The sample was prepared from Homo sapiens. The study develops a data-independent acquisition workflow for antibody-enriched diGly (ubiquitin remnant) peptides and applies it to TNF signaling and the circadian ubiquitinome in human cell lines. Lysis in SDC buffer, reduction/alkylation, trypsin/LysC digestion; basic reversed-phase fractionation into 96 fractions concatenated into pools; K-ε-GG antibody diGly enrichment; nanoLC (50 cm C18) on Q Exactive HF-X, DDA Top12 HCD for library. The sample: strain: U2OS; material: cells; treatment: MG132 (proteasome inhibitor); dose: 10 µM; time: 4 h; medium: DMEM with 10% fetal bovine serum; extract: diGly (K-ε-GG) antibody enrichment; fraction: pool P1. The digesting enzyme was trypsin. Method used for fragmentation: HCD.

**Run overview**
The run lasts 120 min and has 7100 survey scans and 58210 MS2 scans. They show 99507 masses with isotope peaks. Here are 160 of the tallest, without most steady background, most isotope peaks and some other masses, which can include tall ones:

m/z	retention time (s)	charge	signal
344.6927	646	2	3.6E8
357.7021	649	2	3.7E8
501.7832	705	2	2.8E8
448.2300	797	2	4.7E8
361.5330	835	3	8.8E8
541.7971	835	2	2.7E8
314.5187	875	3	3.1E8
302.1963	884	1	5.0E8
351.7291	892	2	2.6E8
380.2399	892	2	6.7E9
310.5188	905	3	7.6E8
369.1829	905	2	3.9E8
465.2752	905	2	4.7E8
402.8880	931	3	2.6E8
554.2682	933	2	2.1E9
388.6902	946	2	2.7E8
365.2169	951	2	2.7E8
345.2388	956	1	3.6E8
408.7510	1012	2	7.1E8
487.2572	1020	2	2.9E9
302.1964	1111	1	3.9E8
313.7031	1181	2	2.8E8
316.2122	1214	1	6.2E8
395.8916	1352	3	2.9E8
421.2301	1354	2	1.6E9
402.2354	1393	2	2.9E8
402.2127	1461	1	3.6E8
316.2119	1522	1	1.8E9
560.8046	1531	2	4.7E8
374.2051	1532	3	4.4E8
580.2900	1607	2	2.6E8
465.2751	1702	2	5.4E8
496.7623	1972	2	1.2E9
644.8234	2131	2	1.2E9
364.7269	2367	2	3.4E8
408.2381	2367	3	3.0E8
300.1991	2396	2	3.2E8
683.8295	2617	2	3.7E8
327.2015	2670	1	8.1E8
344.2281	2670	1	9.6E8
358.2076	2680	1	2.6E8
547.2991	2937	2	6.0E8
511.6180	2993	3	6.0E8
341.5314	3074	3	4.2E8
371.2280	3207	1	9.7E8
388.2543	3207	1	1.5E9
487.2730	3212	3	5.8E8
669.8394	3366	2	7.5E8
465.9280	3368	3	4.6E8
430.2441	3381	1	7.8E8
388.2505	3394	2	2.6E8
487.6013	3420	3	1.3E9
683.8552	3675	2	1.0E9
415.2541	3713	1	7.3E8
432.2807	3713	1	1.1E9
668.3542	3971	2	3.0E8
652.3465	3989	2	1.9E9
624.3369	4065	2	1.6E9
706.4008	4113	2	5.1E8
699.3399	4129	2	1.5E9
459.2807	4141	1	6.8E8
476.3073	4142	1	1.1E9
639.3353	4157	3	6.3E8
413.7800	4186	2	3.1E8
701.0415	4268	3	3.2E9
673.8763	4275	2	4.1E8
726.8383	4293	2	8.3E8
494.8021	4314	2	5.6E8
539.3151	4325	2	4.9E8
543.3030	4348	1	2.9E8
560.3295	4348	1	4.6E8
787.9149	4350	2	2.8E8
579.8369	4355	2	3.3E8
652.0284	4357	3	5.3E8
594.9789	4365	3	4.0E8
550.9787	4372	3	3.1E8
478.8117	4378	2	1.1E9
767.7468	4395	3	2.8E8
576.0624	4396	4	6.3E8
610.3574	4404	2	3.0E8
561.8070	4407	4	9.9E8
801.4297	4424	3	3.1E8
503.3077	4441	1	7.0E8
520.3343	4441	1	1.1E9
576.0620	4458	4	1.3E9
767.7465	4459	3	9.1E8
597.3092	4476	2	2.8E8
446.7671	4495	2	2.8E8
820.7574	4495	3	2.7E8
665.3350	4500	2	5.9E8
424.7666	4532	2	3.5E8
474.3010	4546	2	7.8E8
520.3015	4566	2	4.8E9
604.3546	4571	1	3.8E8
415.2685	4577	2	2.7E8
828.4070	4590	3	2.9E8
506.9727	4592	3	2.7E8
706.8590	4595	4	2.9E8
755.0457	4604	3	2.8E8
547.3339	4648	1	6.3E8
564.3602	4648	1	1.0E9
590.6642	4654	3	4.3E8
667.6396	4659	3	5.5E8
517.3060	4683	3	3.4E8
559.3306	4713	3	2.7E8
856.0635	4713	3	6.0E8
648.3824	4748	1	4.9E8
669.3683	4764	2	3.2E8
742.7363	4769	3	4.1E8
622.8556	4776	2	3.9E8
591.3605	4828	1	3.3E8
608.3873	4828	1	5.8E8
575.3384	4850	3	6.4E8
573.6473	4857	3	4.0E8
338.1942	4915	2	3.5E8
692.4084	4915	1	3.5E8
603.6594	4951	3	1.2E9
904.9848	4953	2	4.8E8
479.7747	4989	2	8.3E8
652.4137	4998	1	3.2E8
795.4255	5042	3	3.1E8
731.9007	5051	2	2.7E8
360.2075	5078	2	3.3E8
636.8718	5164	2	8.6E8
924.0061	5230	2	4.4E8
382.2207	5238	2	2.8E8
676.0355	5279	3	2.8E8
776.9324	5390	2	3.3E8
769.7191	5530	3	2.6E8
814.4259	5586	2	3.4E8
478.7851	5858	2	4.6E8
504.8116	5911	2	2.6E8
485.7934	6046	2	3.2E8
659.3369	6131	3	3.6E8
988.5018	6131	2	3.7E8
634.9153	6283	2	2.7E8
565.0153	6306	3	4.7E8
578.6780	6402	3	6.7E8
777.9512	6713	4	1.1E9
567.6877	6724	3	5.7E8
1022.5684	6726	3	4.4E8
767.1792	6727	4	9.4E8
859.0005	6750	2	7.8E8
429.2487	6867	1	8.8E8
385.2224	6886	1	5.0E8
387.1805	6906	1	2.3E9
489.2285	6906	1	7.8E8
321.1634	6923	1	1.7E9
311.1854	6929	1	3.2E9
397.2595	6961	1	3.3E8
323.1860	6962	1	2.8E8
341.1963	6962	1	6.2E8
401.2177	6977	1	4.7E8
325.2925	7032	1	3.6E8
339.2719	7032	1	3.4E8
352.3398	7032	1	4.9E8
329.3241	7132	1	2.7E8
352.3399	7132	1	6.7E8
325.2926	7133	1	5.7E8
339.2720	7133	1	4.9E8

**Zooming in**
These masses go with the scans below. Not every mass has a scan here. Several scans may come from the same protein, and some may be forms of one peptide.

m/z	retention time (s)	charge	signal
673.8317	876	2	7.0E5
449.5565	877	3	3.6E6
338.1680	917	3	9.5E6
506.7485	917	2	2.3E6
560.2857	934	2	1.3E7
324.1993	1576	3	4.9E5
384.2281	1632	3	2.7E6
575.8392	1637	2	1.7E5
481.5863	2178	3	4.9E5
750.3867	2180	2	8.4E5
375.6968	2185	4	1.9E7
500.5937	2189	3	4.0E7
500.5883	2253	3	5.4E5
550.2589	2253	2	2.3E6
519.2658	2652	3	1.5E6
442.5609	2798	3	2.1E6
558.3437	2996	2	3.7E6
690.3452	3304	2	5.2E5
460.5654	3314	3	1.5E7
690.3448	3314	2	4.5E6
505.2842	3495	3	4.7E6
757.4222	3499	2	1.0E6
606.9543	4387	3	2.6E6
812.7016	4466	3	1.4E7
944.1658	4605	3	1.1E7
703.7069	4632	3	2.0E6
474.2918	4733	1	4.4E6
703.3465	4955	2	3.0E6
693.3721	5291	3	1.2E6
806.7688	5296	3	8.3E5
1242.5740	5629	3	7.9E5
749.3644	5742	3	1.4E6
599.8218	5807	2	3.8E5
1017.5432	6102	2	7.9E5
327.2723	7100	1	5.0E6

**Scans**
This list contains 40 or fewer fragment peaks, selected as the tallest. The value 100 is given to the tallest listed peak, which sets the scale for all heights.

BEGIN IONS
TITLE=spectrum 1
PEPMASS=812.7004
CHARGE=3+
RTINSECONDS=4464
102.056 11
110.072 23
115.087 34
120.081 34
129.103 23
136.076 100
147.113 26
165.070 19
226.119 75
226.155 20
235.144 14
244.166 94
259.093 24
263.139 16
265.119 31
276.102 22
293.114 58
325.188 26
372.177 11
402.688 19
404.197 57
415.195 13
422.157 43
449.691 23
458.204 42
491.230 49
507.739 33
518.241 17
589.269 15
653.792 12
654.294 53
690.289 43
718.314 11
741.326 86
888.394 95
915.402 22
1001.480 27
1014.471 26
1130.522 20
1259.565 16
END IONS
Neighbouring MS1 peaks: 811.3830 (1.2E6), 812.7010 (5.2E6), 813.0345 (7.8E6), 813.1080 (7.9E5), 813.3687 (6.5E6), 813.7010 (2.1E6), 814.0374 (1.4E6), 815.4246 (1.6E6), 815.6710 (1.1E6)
First choice: M[+15.9949]QK[+114.0429]GDPQVYEELFSYSC[+57.0215]PK
P(correct): 0.99
Source protein: Eukaryotic translation initiation factor 3 subunit L (EIF3L, Q9Y262)
Peak labels:
136.076	Imm-Y
888.394	y7
244.166	y2
741.326	y6
226.119	int. PQ
293.114	int. YE
404.197	y3
654.294	y5
491.230	y4
690.289	b5
422.157	int. YEE
458.204	b7++
120.081	Imm-F
507.739	b8++
265.119	int. YE-CO
1001.480	y8
325.188	int. PQV
147.113	y1
1014.471	b8
259.093	int. EE
129.103	y1-H2O
449.691	b7-NH3++
276.102	b2
915.402	b7
226.155	y2-H2O
1130.522	y9
518.241	b3
263.139	int. VY
1259.565	y10
589.269	b9++
235.144	int. VY-CO
415.195	int. K[+114.0429]GD
653.792	b10++
372.177	int. EEL
102.056	Imm-E
718.314	b11++

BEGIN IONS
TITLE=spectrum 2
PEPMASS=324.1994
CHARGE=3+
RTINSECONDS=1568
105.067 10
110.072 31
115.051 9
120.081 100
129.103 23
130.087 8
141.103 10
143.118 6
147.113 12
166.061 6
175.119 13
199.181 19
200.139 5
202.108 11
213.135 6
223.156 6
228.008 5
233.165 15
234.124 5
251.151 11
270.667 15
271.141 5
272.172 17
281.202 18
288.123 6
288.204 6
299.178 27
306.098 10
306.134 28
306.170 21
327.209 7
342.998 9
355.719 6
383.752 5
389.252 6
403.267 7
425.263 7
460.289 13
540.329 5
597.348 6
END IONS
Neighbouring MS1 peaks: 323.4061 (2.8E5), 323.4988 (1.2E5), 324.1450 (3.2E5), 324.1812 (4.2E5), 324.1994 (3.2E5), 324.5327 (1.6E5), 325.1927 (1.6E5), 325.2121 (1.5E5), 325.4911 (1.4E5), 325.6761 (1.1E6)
First choice: FILHAK[+114.0429]K
P(correct): 0.99
Source protein: ATP-binding cassette sub-family E member 1 (ABCE1, P61221)
Peak labels:
120.081	Imm-F
110.072	Imm-H
299.178	y4++
129.103	y1-H2O
233.165	a2
460.289	y3
147.113	y1
251.151	int. LH
130.087	y1-NH3
389.252	y2
223.156	int. LH-CO
355.719	y5++
597.348	y4

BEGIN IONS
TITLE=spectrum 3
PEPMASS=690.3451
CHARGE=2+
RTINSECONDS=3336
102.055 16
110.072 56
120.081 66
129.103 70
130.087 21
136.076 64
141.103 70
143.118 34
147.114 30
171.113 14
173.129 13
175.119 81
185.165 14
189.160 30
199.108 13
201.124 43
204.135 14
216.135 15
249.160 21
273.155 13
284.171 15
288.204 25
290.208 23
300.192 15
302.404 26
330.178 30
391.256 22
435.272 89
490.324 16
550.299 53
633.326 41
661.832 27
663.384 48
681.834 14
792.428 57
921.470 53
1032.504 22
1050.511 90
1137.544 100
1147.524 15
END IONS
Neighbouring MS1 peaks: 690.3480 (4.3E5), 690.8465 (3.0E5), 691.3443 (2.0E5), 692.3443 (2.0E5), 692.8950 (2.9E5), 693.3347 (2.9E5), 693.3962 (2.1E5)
First choice: K[+114.0429]SEEEIDFLR
P(correct): 0.99
Source protein: Eukaryotic translation initiation factor 3 subunit L (EIF3L, Q9Y262)
Peak labels:
1137.544	y9
1050.511	y8
435.272	y3
175.119	y1
120.081	Imm-F
792.428	y6
550.299	y4
921.470	y7
663.384	y5
330.178	b2
288.204	y2
1032.504	y8-H2O
102.055	Imm-E
681.834	prec-NH3++

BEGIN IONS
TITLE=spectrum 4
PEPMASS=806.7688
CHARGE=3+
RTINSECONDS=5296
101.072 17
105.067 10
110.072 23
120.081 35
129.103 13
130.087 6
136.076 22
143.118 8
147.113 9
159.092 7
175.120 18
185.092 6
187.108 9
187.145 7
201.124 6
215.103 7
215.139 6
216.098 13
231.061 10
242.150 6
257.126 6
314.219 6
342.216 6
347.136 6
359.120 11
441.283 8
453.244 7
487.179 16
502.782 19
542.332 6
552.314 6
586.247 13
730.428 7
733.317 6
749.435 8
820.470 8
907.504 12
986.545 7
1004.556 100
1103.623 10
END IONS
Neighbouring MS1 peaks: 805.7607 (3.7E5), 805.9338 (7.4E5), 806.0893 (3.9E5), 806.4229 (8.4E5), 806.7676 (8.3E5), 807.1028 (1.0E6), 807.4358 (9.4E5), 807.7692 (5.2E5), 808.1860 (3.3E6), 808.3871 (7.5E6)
First choice: DDQQVFIQK[+114.0429]VVPSASQLFVR
P(correct): 0.99
Source protein: SH3KBP1-binding protein 1 (SHKBP1, Q8TBC3)
Peak labels:
1004.556	y9
120.081	Imm-F
502.782	y9++
175.120	y1
101.072	Imm-Q
487.179	b4
216.098	int. SQ
586.247	b5
907.504	y8
359.120	b3
1103.623	y10
231.061	b2
749.435	y6
441.283	int. K[+114.0429]VV
820.470	y7
986.545	y9-H2O
314.219	int. K[+114.0429]V-CO
552.314	y10++
185.092	int. PS
342.216	int. K[+114.0429]V
733.317	b6
257.126	int. QQ
242.150	int. IQ

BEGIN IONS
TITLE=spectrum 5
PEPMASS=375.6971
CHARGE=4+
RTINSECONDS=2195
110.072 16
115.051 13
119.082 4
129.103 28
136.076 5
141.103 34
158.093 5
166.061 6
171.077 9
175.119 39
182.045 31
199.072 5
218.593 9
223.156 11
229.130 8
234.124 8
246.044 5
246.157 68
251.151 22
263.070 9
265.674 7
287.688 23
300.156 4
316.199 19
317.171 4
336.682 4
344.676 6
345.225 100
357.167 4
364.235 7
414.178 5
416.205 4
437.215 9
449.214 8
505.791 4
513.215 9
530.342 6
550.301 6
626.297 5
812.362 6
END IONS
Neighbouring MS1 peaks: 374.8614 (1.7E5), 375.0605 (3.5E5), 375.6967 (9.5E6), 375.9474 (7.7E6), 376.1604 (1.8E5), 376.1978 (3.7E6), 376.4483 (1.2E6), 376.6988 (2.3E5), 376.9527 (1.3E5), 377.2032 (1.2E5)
First choice: DM[+15.9949]IHIADTK[+114.0429]VAR
P(correct): 0.99
Source protein: Eukaryotic translation initiation factor 3 subunit L (EIF3L, Q9Y262)
Peak labels:
345.225	y3
246.157	y2
175.119	y1
251.151	int. IH
110.072	Imm-H
223.156	int. IH-CO
263.070	b2
513.215	b4
437.215	int. HIAD
449.214	b4-CH4SO
229.130	y2-NH3
364.235	int. IHI
812.362	b7
158.093	y1-NH3
199.072	b2-CH4SO
626.297	b5
300.156	int. IAD

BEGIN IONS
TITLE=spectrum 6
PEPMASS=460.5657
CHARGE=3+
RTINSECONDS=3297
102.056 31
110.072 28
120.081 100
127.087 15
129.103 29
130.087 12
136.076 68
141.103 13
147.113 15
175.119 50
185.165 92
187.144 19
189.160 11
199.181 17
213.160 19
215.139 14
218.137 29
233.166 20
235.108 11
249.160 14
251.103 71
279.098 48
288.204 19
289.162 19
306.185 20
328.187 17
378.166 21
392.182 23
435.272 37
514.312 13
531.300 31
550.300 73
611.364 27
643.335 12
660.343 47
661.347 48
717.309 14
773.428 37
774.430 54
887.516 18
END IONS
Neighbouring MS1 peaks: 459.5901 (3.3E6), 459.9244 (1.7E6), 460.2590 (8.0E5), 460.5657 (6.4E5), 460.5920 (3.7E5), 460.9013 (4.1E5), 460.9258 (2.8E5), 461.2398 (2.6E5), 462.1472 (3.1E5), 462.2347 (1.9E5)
Same neutral mass as scan 3, at another charge. Shared peaks include that scan's y1, y2, y3 and y4.
First choice: K[+114.0429]SEEEIDFLR
P(correct): 0.99
Source protein: Eukaryotic translation initiation factor 3 subunit L (EIF3L, Q9Y262)
Peak labels:
120.081	Imm-F
550.300	y4
175.119	y1
435.272	y3
102.056	Imm-E
218.137	y3++
288.204	y2
717.309	b5

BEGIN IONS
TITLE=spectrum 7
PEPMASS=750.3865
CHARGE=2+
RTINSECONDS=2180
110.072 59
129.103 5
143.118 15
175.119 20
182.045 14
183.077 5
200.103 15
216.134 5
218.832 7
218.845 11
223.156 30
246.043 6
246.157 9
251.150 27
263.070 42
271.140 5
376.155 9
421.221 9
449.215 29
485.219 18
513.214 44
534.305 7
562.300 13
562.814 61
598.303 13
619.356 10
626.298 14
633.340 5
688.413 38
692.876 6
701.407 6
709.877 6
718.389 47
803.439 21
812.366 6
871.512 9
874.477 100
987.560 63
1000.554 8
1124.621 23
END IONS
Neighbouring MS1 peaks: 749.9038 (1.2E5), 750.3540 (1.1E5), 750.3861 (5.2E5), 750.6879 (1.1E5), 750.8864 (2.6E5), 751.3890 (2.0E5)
The same neutral mass as scan 5, in a different charge state and at about the same time. Recurring here: that scan's b2, b4, b5, b7, y1 and y2.
First choice: DM[+15.9949]IHIADTK[+114.0429]VAR
P(correct): 0.99
Source protein: Eukaryotic translation initiation factor 3 subunit L (EIF3L, Q9Y262)
Peak labels:
874.477	y7
987.560	y8
562.814	y9++
110.072	Imm-H
718.389	prec-CH4SO++
513.214	b4
263.070	b2
688.413	y5
223.156	int. IH-CO
449.215	b4-CH4SO
251.150	int. IH
1124.621	y9
803.439	y6
175.119	y1
485.219	a4
626.298	b5
562.300	b5-CH4SO
598.303	a5
619.356	y10++
376.155	b3
246.157	y2
812.366	b7
692.876	y11++
633.340	b6-CH4SO

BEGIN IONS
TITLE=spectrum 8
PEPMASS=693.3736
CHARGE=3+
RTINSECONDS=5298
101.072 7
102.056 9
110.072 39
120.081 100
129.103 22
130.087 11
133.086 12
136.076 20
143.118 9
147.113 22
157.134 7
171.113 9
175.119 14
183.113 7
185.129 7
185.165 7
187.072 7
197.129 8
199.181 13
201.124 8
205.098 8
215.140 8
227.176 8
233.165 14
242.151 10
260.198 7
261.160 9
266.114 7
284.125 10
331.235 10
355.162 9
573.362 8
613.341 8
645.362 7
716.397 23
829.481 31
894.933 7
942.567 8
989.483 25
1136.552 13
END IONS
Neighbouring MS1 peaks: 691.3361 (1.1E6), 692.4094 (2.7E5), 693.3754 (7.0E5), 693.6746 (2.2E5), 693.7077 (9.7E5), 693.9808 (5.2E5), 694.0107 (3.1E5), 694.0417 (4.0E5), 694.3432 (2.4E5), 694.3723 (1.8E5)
First choice: K[+114.0429]STITALLFGEDDLEALK
P(correct): 0.99
Source protein: Small G protein signaling modulator 3 (SGSM3, Q96HU1)
Peak labels:
120.081	Imm-F
829.481	b7
989.483	y9
716.397	b6
147.113	y1
129.103	y1-H2O
233.165	int. LF-CO
1136.552	y10
199.181	int. LL-CO
130.087	y1-NH3
331.235	y3
261.160	int. LF
102.056	Imm-E
215.140	int. TI
942.567	b8
197.129	int. TI-H2O
573.362	y5
205.098	int. FG
227.176	int. LL
157.134	int. AL-CO
187.072	int. GE
260.198	y2
645.362	b5
185.129	int. AL

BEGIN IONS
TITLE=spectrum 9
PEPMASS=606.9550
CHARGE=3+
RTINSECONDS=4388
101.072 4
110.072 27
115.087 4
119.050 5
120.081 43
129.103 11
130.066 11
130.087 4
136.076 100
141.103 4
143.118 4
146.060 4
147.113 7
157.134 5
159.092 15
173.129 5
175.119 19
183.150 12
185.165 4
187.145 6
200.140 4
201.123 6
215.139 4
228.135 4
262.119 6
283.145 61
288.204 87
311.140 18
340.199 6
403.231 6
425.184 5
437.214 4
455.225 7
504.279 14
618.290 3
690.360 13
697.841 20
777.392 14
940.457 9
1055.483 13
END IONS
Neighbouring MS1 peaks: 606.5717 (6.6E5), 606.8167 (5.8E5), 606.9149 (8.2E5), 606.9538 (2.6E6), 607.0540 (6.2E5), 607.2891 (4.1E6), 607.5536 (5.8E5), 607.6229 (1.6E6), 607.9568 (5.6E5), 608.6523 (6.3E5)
First choice: YFNPK[+114.0429]DYSWTDIR
P(correct): 0.99
Source protein: Kelch-like protein 7 (KLHL7, Q8IXQ5)
Peak labels:
136.076	Imm-Y
288.204	y2
283.145	a2
120.081	Imm-F
697.841	y10++
175.119	y1
311.140	b2
159.092	Imm-W
777.392	y6
504.279	y4
690.360	y5
1055.483	y8
940.457	y7
455.225	int. PK[+114.0429]D
403.231	y3
262.119	int. FN
340.199	int. PK[+114.0429]
425.184	b3
618.290	int. PK[+114.0429]DY

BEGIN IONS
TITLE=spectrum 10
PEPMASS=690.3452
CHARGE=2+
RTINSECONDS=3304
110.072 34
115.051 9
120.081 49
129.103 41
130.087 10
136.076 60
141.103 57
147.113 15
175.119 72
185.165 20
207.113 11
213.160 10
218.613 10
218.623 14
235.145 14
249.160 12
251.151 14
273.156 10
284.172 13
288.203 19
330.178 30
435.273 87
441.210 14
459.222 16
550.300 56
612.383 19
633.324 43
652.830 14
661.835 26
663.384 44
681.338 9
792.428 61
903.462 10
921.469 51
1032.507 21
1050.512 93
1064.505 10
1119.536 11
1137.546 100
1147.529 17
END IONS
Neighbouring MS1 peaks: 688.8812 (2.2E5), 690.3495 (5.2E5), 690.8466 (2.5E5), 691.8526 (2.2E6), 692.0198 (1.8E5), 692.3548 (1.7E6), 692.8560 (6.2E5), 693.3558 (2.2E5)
The same precursor as scan 3. Recurring here: that scan's y2, y3, y4, y5, y6, y7, y8 and y9.
First choice: K[+114.0429]SEEEIDFLR
P(correct): 0.99
Source protein: Eukaryotic translation initiation factor 3 subunit L (EIF3L, Q9Y262)
Peak labels:
1137.546	y9
1050.512	y8
435.273	y3
175.119	y1
792.428	y6
550.300	y4
921.469	y7
120.081	Imm-F
663.384	y5
330.178	b2
1032.507	y8-H2O
288.203	y2
459.222	b3
441.210	b3-H2O
1119.536	y9-H2O
903.462	y7-H2O
681.338	prec-H2O++

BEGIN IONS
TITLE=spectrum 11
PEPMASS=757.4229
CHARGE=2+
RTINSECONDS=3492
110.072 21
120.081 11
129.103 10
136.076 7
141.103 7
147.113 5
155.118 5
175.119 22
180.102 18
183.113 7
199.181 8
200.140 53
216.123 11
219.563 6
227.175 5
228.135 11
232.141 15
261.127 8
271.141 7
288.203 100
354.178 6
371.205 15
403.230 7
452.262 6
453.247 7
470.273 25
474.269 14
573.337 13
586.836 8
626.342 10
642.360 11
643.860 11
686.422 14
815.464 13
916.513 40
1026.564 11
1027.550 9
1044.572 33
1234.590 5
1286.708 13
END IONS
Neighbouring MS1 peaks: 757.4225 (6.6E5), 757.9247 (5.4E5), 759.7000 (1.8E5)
First choice: NIK[+114.0429]QTELVADLR
P(correct): 0.99
Source protein: Small G protein signaling modulator 3 (SGSM3, Q96HU1)
Peak labels:
288.203	y2
200.140	a2
916.513	y8
1044.572	y9
470.273	b3
175.119	y1
371.205	int. K[+114.0429]Q
474.269	y4
686.422	y6
815.464	y7
573.337	y5
1286.708	y10
228.135	b2
1026.564	y9-H2O
643.860	y10++
1027.550	y9-NH3
403.230	y3
453.247	b3-NH3
452.262	b3-H2O

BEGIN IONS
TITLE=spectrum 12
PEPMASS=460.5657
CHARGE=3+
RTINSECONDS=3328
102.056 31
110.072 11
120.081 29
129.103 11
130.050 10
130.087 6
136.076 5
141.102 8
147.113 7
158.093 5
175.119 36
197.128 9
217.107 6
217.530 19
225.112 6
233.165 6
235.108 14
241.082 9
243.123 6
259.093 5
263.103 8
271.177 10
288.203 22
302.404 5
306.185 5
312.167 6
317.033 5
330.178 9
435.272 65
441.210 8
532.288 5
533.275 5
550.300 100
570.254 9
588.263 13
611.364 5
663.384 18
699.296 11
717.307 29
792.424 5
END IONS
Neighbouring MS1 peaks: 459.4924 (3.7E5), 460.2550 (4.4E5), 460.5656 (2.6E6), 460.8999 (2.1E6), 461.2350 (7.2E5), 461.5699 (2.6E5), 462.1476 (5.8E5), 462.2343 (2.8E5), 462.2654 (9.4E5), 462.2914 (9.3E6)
Same precursor as scan 6. The peaks in common include scan 6's b5, y1, y2, y3 and y4.
First choice: K[+114.0429]SEEEIDFLR
P(correct): 0.99
Source protein: Eukaryotic translation initiation factor 3 subunit L (EIF3L, Q9Y262)
Peak labels:
550.300	y4
435.272	y3
175.119	y1
102.056	Imm-E
120.081	Imm-F
717.307	b5
288.203	y2
663.384	y5
235.108	int. DF-CO
588.263	b4
699.296	b5-H2O
271.177	y2-NH3
241.082	int. EE-H2O
330.178	b2
570.254	b4-H2O
263.103	int. DF
441.210	b3-H2O
312.167	b2-H2O
533.275	y4-NH3
259.093	int. EE
792.424	y6
158.093	y1-NH3
532.288	y4-H2O

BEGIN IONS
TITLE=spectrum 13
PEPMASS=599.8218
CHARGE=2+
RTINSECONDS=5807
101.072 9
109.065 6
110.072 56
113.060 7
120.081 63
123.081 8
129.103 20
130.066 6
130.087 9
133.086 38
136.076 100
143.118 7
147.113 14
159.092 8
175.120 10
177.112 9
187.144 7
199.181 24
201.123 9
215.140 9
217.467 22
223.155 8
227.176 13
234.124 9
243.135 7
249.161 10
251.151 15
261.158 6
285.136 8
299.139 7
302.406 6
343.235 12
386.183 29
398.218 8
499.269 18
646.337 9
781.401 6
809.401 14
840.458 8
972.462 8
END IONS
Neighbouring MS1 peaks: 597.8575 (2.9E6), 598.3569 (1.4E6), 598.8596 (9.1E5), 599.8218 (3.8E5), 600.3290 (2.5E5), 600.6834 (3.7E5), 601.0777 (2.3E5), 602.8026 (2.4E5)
First choice: unidentified

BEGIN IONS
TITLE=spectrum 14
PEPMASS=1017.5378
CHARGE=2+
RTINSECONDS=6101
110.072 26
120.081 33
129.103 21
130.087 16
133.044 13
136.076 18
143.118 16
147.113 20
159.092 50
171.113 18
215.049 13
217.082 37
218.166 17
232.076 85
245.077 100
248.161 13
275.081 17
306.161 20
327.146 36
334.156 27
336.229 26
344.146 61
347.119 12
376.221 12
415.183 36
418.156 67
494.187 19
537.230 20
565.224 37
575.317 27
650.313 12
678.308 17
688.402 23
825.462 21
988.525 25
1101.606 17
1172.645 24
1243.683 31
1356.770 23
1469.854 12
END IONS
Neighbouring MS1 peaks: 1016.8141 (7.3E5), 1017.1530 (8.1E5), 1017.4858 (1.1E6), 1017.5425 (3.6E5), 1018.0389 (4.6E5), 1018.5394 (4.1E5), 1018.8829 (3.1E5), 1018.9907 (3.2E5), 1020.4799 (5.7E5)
First choice: AC[+57.0215]WFILAAIYHLGAAGATK
P(correct): 0.99
Source protein: Unconventional myosin-XVIIIa (MYO18A, Q92614)
Peak labels:
232.076	b2
418.156	b3
159.092	Imm-W
565.224	b4
120.081	Imm-F
1243.683	y13
575.317	y7
334.156	int. WF
110.072	Imm-H
988.525	y10
1172.645	y12
1356.770	y14
688.402	y8
825.462	y9
129.103	y1-H2O
537.230	a4
306.161	int. WF-CO
147.113	y1
494.187	int. C[+57.0215]WF
171.113	int. LG
136.076	Imm-Y
1101.606	y11
678.308	b5
130.087	y1-NH3
143.118	int. LG-CO
248.161	y2
133.044	Imm-C(cam)
650.313	a5
1469.854	y15
347.119	int. C[+57.0215]W
376.221	y4

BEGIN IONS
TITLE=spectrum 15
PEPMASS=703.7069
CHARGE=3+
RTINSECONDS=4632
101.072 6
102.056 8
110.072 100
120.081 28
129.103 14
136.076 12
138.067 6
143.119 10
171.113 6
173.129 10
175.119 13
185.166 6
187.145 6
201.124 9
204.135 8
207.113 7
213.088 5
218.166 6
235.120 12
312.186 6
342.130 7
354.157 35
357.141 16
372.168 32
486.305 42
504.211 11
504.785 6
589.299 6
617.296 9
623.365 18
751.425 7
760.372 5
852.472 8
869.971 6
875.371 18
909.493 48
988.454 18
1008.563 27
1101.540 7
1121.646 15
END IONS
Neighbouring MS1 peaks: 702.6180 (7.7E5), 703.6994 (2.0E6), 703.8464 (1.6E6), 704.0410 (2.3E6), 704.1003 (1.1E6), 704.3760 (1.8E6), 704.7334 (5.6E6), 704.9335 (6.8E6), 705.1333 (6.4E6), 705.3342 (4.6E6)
First choice: SFHPSGDFILVGTQHPTLR
P(correct): 0.90
Source protein: Cleavage stimulation factor subunit 1 (CSTF1, Q05048)
Peak labels:
110.072	Imm-H
909.493	y8
486.305	y4
354.157	b3-H2O
372.168	b3
120.081	Imm-F
1008.563	y9
623.365	y5
875.371	b8
988.454	b9
357.141	int. PSGD
1121.646	y10
175.119	y1
235.120	int. HP
504.211	int. PSGDF
617.296	int. PSGDFI
852.472	y7
1101.540	b10
751.425	y6
207.113	a2
101.072	Imm-Q
312.186	y5++
504.785	y9++

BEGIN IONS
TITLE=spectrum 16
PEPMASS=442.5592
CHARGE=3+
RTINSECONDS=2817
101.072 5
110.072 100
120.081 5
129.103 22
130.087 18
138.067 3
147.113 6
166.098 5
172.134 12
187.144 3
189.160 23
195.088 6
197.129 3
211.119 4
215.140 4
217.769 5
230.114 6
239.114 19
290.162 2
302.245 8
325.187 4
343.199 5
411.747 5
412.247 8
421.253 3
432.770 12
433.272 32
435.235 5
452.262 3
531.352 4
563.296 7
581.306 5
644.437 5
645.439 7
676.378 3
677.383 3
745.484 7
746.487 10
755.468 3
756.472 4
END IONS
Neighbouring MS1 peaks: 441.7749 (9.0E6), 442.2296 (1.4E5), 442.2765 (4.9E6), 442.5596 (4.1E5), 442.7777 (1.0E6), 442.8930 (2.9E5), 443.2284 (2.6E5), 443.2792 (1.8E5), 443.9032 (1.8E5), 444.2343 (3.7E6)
First choice: [-17.0265]-QEVLK[+114.0429]DGFHR
P(correct): 0.45
Source protein: GPI alpha-1,4-mannosyltransferase I, stabilizing subunit (PIGX, Q8TBF5), if the peptide is right
Peak labels:
110.072	Imm-H
120.081	Imm-F
101.072	Imm-Q

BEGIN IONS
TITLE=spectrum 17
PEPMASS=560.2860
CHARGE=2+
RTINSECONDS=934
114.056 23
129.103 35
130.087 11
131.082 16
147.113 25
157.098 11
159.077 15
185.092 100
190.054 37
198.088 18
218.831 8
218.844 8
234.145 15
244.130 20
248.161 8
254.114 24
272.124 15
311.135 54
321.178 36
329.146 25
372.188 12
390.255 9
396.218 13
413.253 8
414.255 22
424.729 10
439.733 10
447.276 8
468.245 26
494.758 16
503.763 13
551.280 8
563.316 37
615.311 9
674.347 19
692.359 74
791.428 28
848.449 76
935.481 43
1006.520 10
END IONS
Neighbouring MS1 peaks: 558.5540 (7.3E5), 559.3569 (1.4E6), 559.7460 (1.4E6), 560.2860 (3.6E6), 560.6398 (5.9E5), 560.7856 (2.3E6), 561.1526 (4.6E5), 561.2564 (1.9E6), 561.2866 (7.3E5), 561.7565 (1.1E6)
First choice: [+42.0106]-AASGVEK[+114.0429]SSK
P(correct): 0.99
Source protein: Kelch-like protein 7 (KLHL7, Q8IXQ5)
Peak labels:
185.092	b2
848.449	y7
692.359	y5
311.135	b4-H2O
935.481	y8
563.316	y4
321.178	y3
129.103	y1-H2O
791.428	y6
468.245	y8++
147.113	y1
329.146	b4
254.114	b3-H2O
114.056	b1
244.130	a3
674.347	y5-H2O
131.082	int. AS-CO
494.758	y9-H2O++
159.077	int. AS
272.124	b3
234.145	y2
503.763	y9++
396.218	y6++
372.188	int. EK[+114.0429]
157.098	a2
130.087	y1-NH3
1006.520	y9
424.729	y7++
551.280	prec-H2O++

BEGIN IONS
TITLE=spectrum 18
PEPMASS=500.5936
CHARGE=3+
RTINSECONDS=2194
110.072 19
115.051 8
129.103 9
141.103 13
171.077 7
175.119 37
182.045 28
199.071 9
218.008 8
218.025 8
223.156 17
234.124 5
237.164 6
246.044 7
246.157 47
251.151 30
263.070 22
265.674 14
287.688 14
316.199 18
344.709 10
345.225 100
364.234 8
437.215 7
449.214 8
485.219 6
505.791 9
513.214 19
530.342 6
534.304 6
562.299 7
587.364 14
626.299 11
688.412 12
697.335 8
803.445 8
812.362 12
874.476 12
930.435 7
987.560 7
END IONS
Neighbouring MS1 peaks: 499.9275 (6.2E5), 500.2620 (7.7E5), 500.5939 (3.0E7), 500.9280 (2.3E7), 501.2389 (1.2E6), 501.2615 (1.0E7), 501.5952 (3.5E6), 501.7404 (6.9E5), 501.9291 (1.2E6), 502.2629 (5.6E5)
The same neutral mass as scan 5, in a different charge state and at about the same time. Recurring here: scan 5's b2, b4, b5, b7, y1, y2 and y3.
First choice: DM[+15.9949]IHIADTK[+114.0429]VAR
P(correct): 0.99
Source protein: Eukaryotic translation initiation factor 3 subunit L (EIF3L, Q9Y262)
Peak labels:
345.225	y3
246.157	y2
175.119	y1
251.151	int. IH
263.070	b2
513.214	b4
110.072	Imm-H
223.156	int. IH-CO
587.364	y4
874.476	y7
812.362	b7
688.412	y5
626.299	b5
344.709	y5++
199.071	b2-CH4SO
697.335	b6
364.234	int. IHI
803.445	y6
449.214	b4-CH4SO
437.215	int. HIAD
987.560	y8
562.299	b5-CH4SO
485.219	a4

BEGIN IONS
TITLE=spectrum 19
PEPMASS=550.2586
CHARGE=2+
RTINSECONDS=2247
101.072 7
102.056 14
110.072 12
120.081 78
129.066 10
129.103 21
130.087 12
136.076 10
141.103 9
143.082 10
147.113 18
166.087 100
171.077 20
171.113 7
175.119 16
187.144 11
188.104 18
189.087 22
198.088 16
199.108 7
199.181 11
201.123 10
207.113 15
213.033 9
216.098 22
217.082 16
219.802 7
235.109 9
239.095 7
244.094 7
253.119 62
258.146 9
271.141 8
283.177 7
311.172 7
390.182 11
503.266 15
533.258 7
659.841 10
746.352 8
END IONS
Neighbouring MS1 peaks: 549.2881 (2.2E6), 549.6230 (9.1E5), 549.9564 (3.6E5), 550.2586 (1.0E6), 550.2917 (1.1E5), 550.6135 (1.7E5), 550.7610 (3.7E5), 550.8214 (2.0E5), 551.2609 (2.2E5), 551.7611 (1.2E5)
First choice: M[+15.9949]K[+114.0429]LNETSF
P(correct): 0.99
Source protein: SH3KBP1-binding protein 1 (SHKBP1, Q8TBC3)
Peak labels:
166.087	y1
120.081	Imm-F
253.119	y2
216.098	int. NE-CO
189.087	int. TS
171.077	int. TS-H2O
503.266	b3
102.056	Imm-E
390.182	b2
235.109	y2-H2O
746.352	b5
244.094	int. NE

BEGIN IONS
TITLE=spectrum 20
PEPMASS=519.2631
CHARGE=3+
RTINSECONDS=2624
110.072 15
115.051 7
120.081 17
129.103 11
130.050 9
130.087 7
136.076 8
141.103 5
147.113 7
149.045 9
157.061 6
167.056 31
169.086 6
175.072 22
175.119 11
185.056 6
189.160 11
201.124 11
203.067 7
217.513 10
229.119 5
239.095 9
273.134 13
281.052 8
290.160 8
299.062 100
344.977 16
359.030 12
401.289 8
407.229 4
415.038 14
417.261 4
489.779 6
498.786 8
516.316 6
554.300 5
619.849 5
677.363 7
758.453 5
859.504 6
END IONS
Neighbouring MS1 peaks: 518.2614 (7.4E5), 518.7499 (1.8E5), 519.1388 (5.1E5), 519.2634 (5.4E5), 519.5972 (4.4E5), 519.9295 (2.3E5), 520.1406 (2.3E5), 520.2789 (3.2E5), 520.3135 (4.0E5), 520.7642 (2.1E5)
First choice: DSDIEHTK[+114.0429]DILR
P(correct): 0.99
Source protein: TPR and ankyrin repeat-containing protein 1 (TRANK1, O15050)
Peak labels:
175.072	a2
110.072	Imm-H
175.119	y1
498.786	y7++
401.289	y3
203.067	b2
677.363	y10++
489.779	y7-H2O++
185.056	b2-H2O
859.504	y6
516.316	y4
554.300	y8-H2O++
619.849	y9++
758.453	y5

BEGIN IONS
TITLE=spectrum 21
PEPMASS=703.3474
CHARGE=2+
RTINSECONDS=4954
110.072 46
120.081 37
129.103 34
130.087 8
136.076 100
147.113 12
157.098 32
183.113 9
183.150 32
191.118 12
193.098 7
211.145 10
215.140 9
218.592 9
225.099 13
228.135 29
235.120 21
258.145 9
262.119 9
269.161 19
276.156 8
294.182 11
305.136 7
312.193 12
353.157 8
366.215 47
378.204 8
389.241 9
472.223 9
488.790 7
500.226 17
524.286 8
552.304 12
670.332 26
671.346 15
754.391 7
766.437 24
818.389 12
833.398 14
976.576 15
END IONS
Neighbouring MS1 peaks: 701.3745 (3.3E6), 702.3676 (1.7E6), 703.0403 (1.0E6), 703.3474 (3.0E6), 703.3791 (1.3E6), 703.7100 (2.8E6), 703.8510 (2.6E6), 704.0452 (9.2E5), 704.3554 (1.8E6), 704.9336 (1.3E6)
First choice: GVAFNVM[+15.9949]FSAPHI
P(correct): 0.85
Source protein: Cancer/testis antigen 2 (CTAG2, O75638)
Peak labels:
366.215	y3
110.072	Imm-H
120.081	Imm-F
129.103	a2
157.098	b2
228.135	b3
269.161	y2
671.346	y6
818.389	y7
472.223	b5-NH3
524.286	y5
754.391	y7-CH4SO

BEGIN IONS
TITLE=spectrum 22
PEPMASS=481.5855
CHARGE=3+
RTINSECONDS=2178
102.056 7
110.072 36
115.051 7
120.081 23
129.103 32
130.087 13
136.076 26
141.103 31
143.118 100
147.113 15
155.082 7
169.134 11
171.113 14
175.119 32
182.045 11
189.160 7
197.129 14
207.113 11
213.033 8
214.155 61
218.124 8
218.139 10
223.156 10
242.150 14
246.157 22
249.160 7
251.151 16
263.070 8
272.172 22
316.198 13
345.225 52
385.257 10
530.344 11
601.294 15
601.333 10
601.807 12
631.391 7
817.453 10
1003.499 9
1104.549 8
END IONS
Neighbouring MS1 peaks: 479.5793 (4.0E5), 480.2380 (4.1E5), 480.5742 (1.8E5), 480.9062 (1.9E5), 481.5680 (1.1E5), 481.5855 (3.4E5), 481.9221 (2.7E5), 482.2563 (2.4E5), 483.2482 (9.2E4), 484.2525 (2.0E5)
Relative to scan 7, this peptide measures about 57.02 Da lighter. Recurring here: scan 7's b2, y1 and y2. Shifted by that mass: that scan's y5 to 631.391, y7 to 817.453.
First choice: DM[+15.9949]IHIADTK[+57.0215]VAR
P(correct): 0.90
Source protein: Eukaryotic translation initiation factor 3 subunit L (EIF3L, Q9Y262)
Peak labels:
345.225	y3
110.072	Imm-H
175.119	y1
246.157	y2
316.198	y5++
530.344	y4
817.453	y7
263.070	b2
631.391	y5

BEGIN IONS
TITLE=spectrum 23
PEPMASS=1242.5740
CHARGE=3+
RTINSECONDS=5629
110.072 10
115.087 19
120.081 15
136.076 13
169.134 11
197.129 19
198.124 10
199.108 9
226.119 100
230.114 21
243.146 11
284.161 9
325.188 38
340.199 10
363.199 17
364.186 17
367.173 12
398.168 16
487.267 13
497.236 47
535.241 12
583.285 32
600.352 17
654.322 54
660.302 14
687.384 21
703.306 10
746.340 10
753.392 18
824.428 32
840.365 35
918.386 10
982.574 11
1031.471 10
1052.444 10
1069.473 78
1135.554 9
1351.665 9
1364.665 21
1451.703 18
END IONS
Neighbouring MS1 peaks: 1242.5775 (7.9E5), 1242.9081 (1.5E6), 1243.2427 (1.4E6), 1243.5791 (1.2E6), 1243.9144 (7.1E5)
First choice: GDPQVYEELFSYSC[+57.0215]PK[+114.0429]FLSPVVPNYDNVHPN
P(correct): 0.90
Source protein: Eukaryotic translation initiation factor 3 subunit L (EIF3L, Q9Y262)
Peak labels:
226.119	int. PQ
1069.473	y9
497.236	b5
325.188	int. PQV
840.365	y7-H2O
687.384	int. PK[+114.0429]FLS
1364.665	y12
230.114	y2
197.129	int. PV
1451.703	y13
600.352	int. PK[+114.0429]FL
398.168	b4
120.081	Imm-F
660.302	b6
487.267	int. PK[+114.0429]F
136.076	Imm-Y
367.173	y3
535.241	y9++
169.134	int. PV-CO
198.124	int. PQ-CO
340.199	int. PK[+114.0429]
703.306	int. PNYDNV
1052.444	y9-NH3
110.072	Imm-H
1031.471	b9
746.340	int. PQVYEE
918.386	b8
284.161	int. SPV

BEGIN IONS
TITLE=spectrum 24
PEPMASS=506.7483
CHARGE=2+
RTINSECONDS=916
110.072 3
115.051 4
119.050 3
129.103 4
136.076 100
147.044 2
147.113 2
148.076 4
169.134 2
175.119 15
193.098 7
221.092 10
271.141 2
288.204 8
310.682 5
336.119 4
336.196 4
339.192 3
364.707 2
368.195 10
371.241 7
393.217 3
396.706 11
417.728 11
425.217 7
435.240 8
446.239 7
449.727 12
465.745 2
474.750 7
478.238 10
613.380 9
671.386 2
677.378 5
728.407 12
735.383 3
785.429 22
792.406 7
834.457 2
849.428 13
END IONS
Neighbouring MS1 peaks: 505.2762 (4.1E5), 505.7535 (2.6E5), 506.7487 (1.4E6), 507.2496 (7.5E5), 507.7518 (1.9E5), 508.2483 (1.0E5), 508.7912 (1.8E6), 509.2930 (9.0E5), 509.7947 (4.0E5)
First choice: YGDK[+114.0429]M[+15.9949]LR
P(correct): 0.99
Source protein: Eukaryotic translation initiation factor 3 subunit L (EIF3L, Q9Y262)
Peak labels:
136.076	Imm-Y
785.429	y6-CH4SO
175.119	y1
849.428	y6
728.407	y5-CH4SO
396.706	y5++
221.092	b2
613.380	y4-CH4SO
288.204	y2
435.240	y3
792.406	y5
193.098	a2
371.241	y3-CH4SO
474.750	prec-CH4SO++
425.217	y6++
677.378	y4
336.119	b3
393.217	y6-CH4SO++
339.192	y4++
364.707	y5-CH4SO++

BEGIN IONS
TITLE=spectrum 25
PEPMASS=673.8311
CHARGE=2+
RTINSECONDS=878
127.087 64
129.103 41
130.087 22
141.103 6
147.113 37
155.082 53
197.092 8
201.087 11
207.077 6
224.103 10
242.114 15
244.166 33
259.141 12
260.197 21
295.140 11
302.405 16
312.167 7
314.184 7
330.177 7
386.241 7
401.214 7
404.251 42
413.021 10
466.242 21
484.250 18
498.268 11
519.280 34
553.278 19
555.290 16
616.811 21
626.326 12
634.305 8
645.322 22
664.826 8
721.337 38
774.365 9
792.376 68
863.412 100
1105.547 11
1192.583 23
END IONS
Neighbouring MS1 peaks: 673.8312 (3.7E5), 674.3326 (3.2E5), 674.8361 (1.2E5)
First choice: GPSK[+114.0429]AASDDGSLK
P(correct): 0.99
Source protein: Unconventional myosin-XVIIIa (MYO18A, Q92614)
Peak labels:
863.412	y9
792.376	y8
127.087	a2
155.082	b2
404.251	y4
129.103	y1-H2O
721.337	y7
147.113	y1
519.280	y5
1192.583	y11
645.322	y12++
130.087	y1-NH3
466.242	b4-H2O
260.197	y2
553.278	y10++
484.250	b4
555.290	b5
242.114	b3
626.326	b6
498.268	int. PSK[+114.0429]A
1105.547	y10
224.103	b3-H2O
774.365	y8-H2O
634.305	y6
664.826	prec-H2O++
330.177	int. SK[+114.0429]
401.214	int. SK[+114.0429]A
386.241	y4-H2O
312.167	int. SK[+114.0429]-H2O
314.184	int. K[+114.0429]A

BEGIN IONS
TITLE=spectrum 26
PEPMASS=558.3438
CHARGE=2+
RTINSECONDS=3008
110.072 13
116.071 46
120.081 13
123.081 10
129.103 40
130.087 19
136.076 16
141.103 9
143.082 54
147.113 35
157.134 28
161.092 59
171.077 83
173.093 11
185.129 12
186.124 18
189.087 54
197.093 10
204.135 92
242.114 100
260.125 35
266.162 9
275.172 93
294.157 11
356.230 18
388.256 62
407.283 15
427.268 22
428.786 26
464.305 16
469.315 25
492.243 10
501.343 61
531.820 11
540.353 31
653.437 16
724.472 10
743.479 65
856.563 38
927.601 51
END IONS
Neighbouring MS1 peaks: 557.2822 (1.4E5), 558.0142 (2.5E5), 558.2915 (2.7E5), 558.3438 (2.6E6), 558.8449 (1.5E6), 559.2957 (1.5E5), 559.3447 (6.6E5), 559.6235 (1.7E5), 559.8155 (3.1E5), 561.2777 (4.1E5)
First choice: STALK[+114.0429]ILAGK
P(correct): 0.99
Source protein: ATP-binding cassette sub-family E member 1 (ABCE1, P61221)
Peak labels:
242.114	b3-H2O
275.172	y3
204.135	y2
171.077	b2-H2O
743.479	y6
388.256	y4
501.343	y5
161.092	a2
189.087	b2
927.601	y8
129.103	y1-H2O
856.563	y7
260.125	b3
147.113	y1
540.353	int. ALK[+114.0429]I
157.134	int. AL-CO
428.786	y7++
469.315	int. LK[+114.0429]I
427.268	int. ALK[+114.0429]
130.087	y1-NH3
356.230	int. LK[+114.0429]
186.124	y2-H2O
464.305	y8++
185.129	int. AL
173.093	int. TA

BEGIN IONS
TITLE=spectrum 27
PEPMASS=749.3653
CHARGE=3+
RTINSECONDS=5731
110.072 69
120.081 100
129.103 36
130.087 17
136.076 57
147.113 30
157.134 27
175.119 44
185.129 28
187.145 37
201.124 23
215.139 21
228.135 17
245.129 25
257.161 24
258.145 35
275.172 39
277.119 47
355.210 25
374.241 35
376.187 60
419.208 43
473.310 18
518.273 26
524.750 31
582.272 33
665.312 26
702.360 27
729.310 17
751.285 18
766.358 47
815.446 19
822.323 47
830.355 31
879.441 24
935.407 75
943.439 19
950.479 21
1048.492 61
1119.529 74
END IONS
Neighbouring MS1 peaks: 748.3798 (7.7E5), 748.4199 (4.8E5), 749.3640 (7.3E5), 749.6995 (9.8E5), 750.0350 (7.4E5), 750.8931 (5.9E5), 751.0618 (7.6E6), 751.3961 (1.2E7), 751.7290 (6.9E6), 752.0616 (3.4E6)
First choice: [-17.0265]-QNEQMHALLAIALTM[+15.9949]YPM[+15.9949]R
P(correct): 0.99
Source protein: Eukaryotic translation initiation factor 3 subunit L (EIF3L, Q9Y262)
Peak labels:
935.407	b8
1119.529	b10
110.072	Imm-H
1048.492	b9
136.076	Imm-Y
766.358	y6-CH4SO
822.323	b7
175.119	y1
419.208	y3
187.145	int. LT-CO
582.272	y4
524.750	b9++
830.355	y6
185.129	int. AL
157.134	int. AL-CO
518.273	y4-CH4SO
665.312	y5-CH4SO
355.210	y3-CH4SO
879.441	y7-CH4SO
950.479	y8-CH4SO
215.139	int. LT
943.439	y7
751.285	b6
729.310	y5

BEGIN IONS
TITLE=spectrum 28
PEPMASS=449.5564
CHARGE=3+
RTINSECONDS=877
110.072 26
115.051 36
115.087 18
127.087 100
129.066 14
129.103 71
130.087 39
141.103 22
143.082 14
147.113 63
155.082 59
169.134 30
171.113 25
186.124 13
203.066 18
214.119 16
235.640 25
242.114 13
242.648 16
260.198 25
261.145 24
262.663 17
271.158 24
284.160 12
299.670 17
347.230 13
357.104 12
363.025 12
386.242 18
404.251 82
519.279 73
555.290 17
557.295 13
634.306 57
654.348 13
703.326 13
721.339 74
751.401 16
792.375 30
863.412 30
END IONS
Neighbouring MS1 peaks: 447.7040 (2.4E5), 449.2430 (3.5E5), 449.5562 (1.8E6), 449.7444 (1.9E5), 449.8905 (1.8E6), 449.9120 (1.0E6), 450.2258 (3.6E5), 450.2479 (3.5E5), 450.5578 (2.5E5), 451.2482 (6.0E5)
The same neutral mass as scan 25, in a different charge state and at about the same time. Shared peaks include scan 25's y1, y2, y4, y5, y6, y7, y8 and y9.
First choice: GPSK[+114.0429]AASDDGSLK
P(correct): 0.99
Source protein: Unconventional myosin-XVIIIa (MYO18A, Q92614)
Peak labels:
127.087	a2
404.251	y4
721.339	y7
519.279	y5
129.103	y1-H2O
147.113	y1
155.082	b2
634.306	y6
130.087	y1-NH3
863.412	y9
792.375	y8
260.198	y2
386.242	y4-H2O
115.087	int. AA-CO
203.066	int. SD
555.290	b5
214.119	a3
143.082	int. AA
242.114	b3
347.230	y3
703.326	y7-H2O

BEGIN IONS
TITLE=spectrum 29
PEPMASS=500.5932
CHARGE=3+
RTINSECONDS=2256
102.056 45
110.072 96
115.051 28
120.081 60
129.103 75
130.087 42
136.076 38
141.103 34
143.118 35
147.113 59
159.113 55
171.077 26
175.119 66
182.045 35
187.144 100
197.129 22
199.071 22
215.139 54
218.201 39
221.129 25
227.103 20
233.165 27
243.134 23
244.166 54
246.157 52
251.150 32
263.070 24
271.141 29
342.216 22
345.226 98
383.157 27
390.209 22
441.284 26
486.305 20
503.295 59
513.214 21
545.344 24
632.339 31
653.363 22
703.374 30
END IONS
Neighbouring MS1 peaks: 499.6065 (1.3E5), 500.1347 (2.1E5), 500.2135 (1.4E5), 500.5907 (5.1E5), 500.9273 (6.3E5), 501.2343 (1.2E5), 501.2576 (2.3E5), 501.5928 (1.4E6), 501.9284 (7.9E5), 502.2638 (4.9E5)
The same neutral mass as scan 7, at another charge. The peaks in common include that scan's b2, b4, y1 and y2.
First choice: DM[+15.9949]IHIADTK[+114.0429]VAR
P(correct): 0.90
Source protein: Eukaryotic translation initiation factor 3 subunit L (EIF3L, Q9Y262)
Peak labels:
345.226	y3
110.072	Imm-H
175.119	y1
246.157	y2
263.070	b2
199.071	b2-CH4SO
513.214	b4

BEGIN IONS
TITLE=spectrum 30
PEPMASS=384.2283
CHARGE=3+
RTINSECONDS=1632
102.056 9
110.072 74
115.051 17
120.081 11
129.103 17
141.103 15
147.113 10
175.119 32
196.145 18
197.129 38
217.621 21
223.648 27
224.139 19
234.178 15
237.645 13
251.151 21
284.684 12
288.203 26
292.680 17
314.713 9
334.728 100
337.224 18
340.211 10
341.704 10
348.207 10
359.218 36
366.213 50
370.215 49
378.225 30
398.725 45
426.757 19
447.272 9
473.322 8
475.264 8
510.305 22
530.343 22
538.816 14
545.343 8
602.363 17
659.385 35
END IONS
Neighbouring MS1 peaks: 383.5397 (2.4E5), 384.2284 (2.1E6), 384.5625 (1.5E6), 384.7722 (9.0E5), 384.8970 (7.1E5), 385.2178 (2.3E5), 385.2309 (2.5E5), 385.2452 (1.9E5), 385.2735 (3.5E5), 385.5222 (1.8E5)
First choice: QLLHEK[+114.0429]IR
P(correct): 0.99
Source protein: ATP-binding cassette sub-family E member 1 (ABCE1, P61221)
Peak labels:
110.072	Imm-H
398.725	y5++
659.385	y4
175.119	y1
378.225	prec-H2O+++
288.203	y2
530.343	y3
224.139	b2-H2O
337.224	b3-H2O
237.645	b4-H2O++
102.056	Imm-E
475.264	b4-NH3

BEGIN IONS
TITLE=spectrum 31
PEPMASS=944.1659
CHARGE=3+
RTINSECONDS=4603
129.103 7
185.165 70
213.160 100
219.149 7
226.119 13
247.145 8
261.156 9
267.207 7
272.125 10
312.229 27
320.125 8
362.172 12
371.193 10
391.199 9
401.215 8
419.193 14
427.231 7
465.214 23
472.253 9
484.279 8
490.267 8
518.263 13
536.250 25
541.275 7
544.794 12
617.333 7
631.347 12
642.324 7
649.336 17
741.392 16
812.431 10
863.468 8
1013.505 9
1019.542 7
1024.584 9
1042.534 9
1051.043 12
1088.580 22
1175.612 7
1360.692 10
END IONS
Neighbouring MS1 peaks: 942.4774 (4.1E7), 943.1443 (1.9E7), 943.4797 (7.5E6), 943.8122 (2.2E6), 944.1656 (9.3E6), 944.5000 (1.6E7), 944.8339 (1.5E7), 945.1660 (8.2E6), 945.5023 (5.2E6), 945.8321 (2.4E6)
First choice: VIVFDGVPSK[+114.0429]NTVANSPQTLLAGM[+15.9949]NK
P(correct): 0.90
Source protein: ATP-binding cassette sub-family E member 1 (ABCE1, P61221)
Peak labels:
213.160	b2
185.165	a2
312.229	b3
536.250	y5
465.214	y4
1088.580	y10
649.336	y6
741.392	int. PSK[+114.0429]NTV
419.193	int. VFDG
226.119	int. PQ
362.172	int. VFD
631.347	b6
544.794	y10++
1051.043	y19++
1360.692	y13
272.125	int. DGV
472.253	y5-CH4SO
1024.584	y10-CH4SO
261.156	y2
1042.534	y19-NH3++
320.125	int. FDG
401.215	y4-CH4SO
863.468	y8
247.145	int. VF
219.149	int. VF-CO
541.275	int. PSK[+114.0429]N
427.231	int. PSK[+114.0429]
1175.612	y11
642.324	int. PSK[+114.0429]NT
129.103	y1-H2O

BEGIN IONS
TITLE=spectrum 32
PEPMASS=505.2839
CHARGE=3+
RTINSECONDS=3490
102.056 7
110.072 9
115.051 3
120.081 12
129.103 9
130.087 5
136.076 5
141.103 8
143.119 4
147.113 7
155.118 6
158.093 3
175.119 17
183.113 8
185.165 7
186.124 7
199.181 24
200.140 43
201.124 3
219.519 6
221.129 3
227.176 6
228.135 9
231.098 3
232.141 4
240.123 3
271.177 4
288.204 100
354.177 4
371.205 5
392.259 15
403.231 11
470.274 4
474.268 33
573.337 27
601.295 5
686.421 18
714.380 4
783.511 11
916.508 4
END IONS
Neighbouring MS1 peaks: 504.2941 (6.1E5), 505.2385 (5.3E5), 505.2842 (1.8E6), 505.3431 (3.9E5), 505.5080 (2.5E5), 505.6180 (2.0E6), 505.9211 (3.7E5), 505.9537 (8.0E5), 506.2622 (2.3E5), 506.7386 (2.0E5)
The same neutral mass as scan 11, in a different charge state and at about the same time. The peaks in common include that scan's b3, y1, y2, y3, y4, y5, y6 and y8.
First choice: NIK[+114.0429]QTELVADLR
P(correct): 0.99
Source protein: Small G protein signaling modulator 3 (SGSM3, Q96HU1)
Peak labels:
288.204	y2
200.140	a2
474.268	y4
573.337	y5
686.421	y6
175.119	y1
403.231	y3
228.135	b2
102.056	Imm-E
601.295	int. K[+114.0429]QTE
371.205	int. K[+114.0429]Q
271.177	y2-NH3
916.508	y8
470.274	b3
158.093	y1-NH3
231.098	int. TE

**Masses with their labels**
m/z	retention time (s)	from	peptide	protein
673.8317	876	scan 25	GPSK[+114.0429]AASDDGSLK	MYO18A
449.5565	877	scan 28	GPSK[+114.0429]AASDDGSLK	MYO18A
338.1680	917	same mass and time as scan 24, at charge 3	YGDK[+114.0429]M[+15.9949]LR	EIF3L
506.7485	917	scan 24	YGDK[+114.0429]M[+15.9949]LR	EIF3L
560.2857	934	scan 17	[+42.0106]-AASGVEK[+114.0429]SSK	KLHL7
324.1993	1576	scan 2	FILHAK[+114.0429]K	ABCE1
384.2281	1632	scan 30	QLLHEK[+114.0429]IR	ABCE1
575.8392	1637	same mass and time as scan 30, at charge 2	QLLHEK[+114.0429]IR	ABCE1
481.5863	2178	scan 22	DM[+15.9949]IHIADTK[+57.0215]VAR	EIF3L
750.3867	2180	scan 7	DM[+15.9949]IHIADTK[+114.0429]VAR	EIF3L
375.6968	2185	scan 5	DM[+15.9949]IHIADTK[+114.0429]VAR	EIF3L
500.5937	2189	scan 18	DM[+15.9949]IHIADTK[+114.0429]VAR	EIF3L
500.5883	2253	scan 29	DM[+15.9949]IHIADTK[+114.0429]VAR	EIF3L
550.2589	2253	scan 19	M[+15.9949]K[+114.0429]LNETSF	SHKBP1
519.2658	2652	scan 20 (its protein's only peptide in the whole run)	DSDIEHTK[+114.0429]DILR	TRANK1 (rests on one peptide)
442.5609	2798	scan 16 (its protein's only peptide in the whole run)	[-17.0265]-QEVLK[+114.0429]DGFHR (only a guess)	PIGX, if the peptide is right (rests on one peptide)
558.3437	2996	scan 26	STALK[+114.0429]ILAGK	ABCE1
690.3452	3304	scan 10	K[+114.0429]SEEEIDFLR	EIF3L
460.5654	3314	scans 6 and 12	K[+114.0429]SEEEIDFLR	EIF3L
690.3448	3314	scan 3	K[+114.0429]SEEEIDFLR	EIF3L
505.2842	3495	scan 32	NIK[+114.0429]QTELVADLR	SGSM3
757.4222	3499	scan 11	NIK[+114.0429]QTELVADLR	SGSM3
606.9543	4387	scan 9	YFNPK[+114.0429]DYSWTDIR	KLHL7
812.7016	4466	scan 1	M[+15.9949]QK[+114.0429]GDPQVYEELFSYSC[+57.0215]PK	EIF3L
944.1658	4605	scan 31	VIVFDGVPSK[+114.0429]NTVANSPQTLLAGM[+15.9949]NK	ABCE1
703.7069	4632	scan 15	SFHPSGDFILVGTQHPTLR	CSTF1
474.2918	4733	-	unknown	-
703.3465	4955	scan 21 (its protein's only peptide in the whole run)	GVAFNVM[+15.9949]FSAPHI	CTAG2 (rests on one peptide)
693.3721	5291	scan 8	K[+114.0429]STITALLFGEDDLEALK	SGSM3
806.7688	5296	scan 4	DDQQVFIQK[+114.0429]VVPSASQLFVR	SHKBP1
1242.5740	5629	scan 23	GDPQVYEELFSYSC[+57.0215]PK[+114.0429]FLSPVVPNYDNVHPN	EIF3L
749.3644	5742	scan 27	[-17.0265]-QNEQMHALLAIALTM[+15.9949]YPM[+15.9949]R	EIF3L
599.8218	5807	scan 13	unknown	-
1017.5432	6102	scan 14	AC[+57.0215]WFILAAIYHLGAAGATK	MYO18A
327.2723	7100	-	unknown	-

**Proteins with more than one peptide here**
- Scans 1, 3, 5, 6, 7, 10, 12, 18, 22, 23, 24, 27 and 29: 6 peptides of Eukaryotic translation initiation factor 3 subunit L (EIF3L, Q9Y262). These scans cover residues 207-216, 363-381, 394-434 and 526-537 of its 564 residues.
- Scans 2, 26, 30 and 31: 4 peptides of ATP-binding cassette sub-family E member 1 (ABCE1, P61221). These scans cover residues 117-126, 426-433, 507-513 and 532-557 of its 599 residues.
- Scans 4 and 19: 2 peptides of SH3KBP1-binding protein 1 (SHKBP1, Q8TBC3). These scans cover residues 504-523 and 700-707 of its 707 residues.
- Scans 8, 11 and 32: 2 peptides of Small G protein signaling modulator 3 (SGSM3, Q96HU1). These scans cover residues 405-422 and 425-436 of its 749 residues.
- Scans 9 and 17: 2 peptides of Kelch-like protein 7 (KLHL7, Q8IXQ5). These scans cover residues 2-11 and 308-320 of its 586 residues.
- Scans 14, 25 and 28: 2 peptides of Unconventional myosin-XVIIIa (MYO18A, Q92614). These scans cover residues 661-679 and 1992-2004 of its 2054 residues.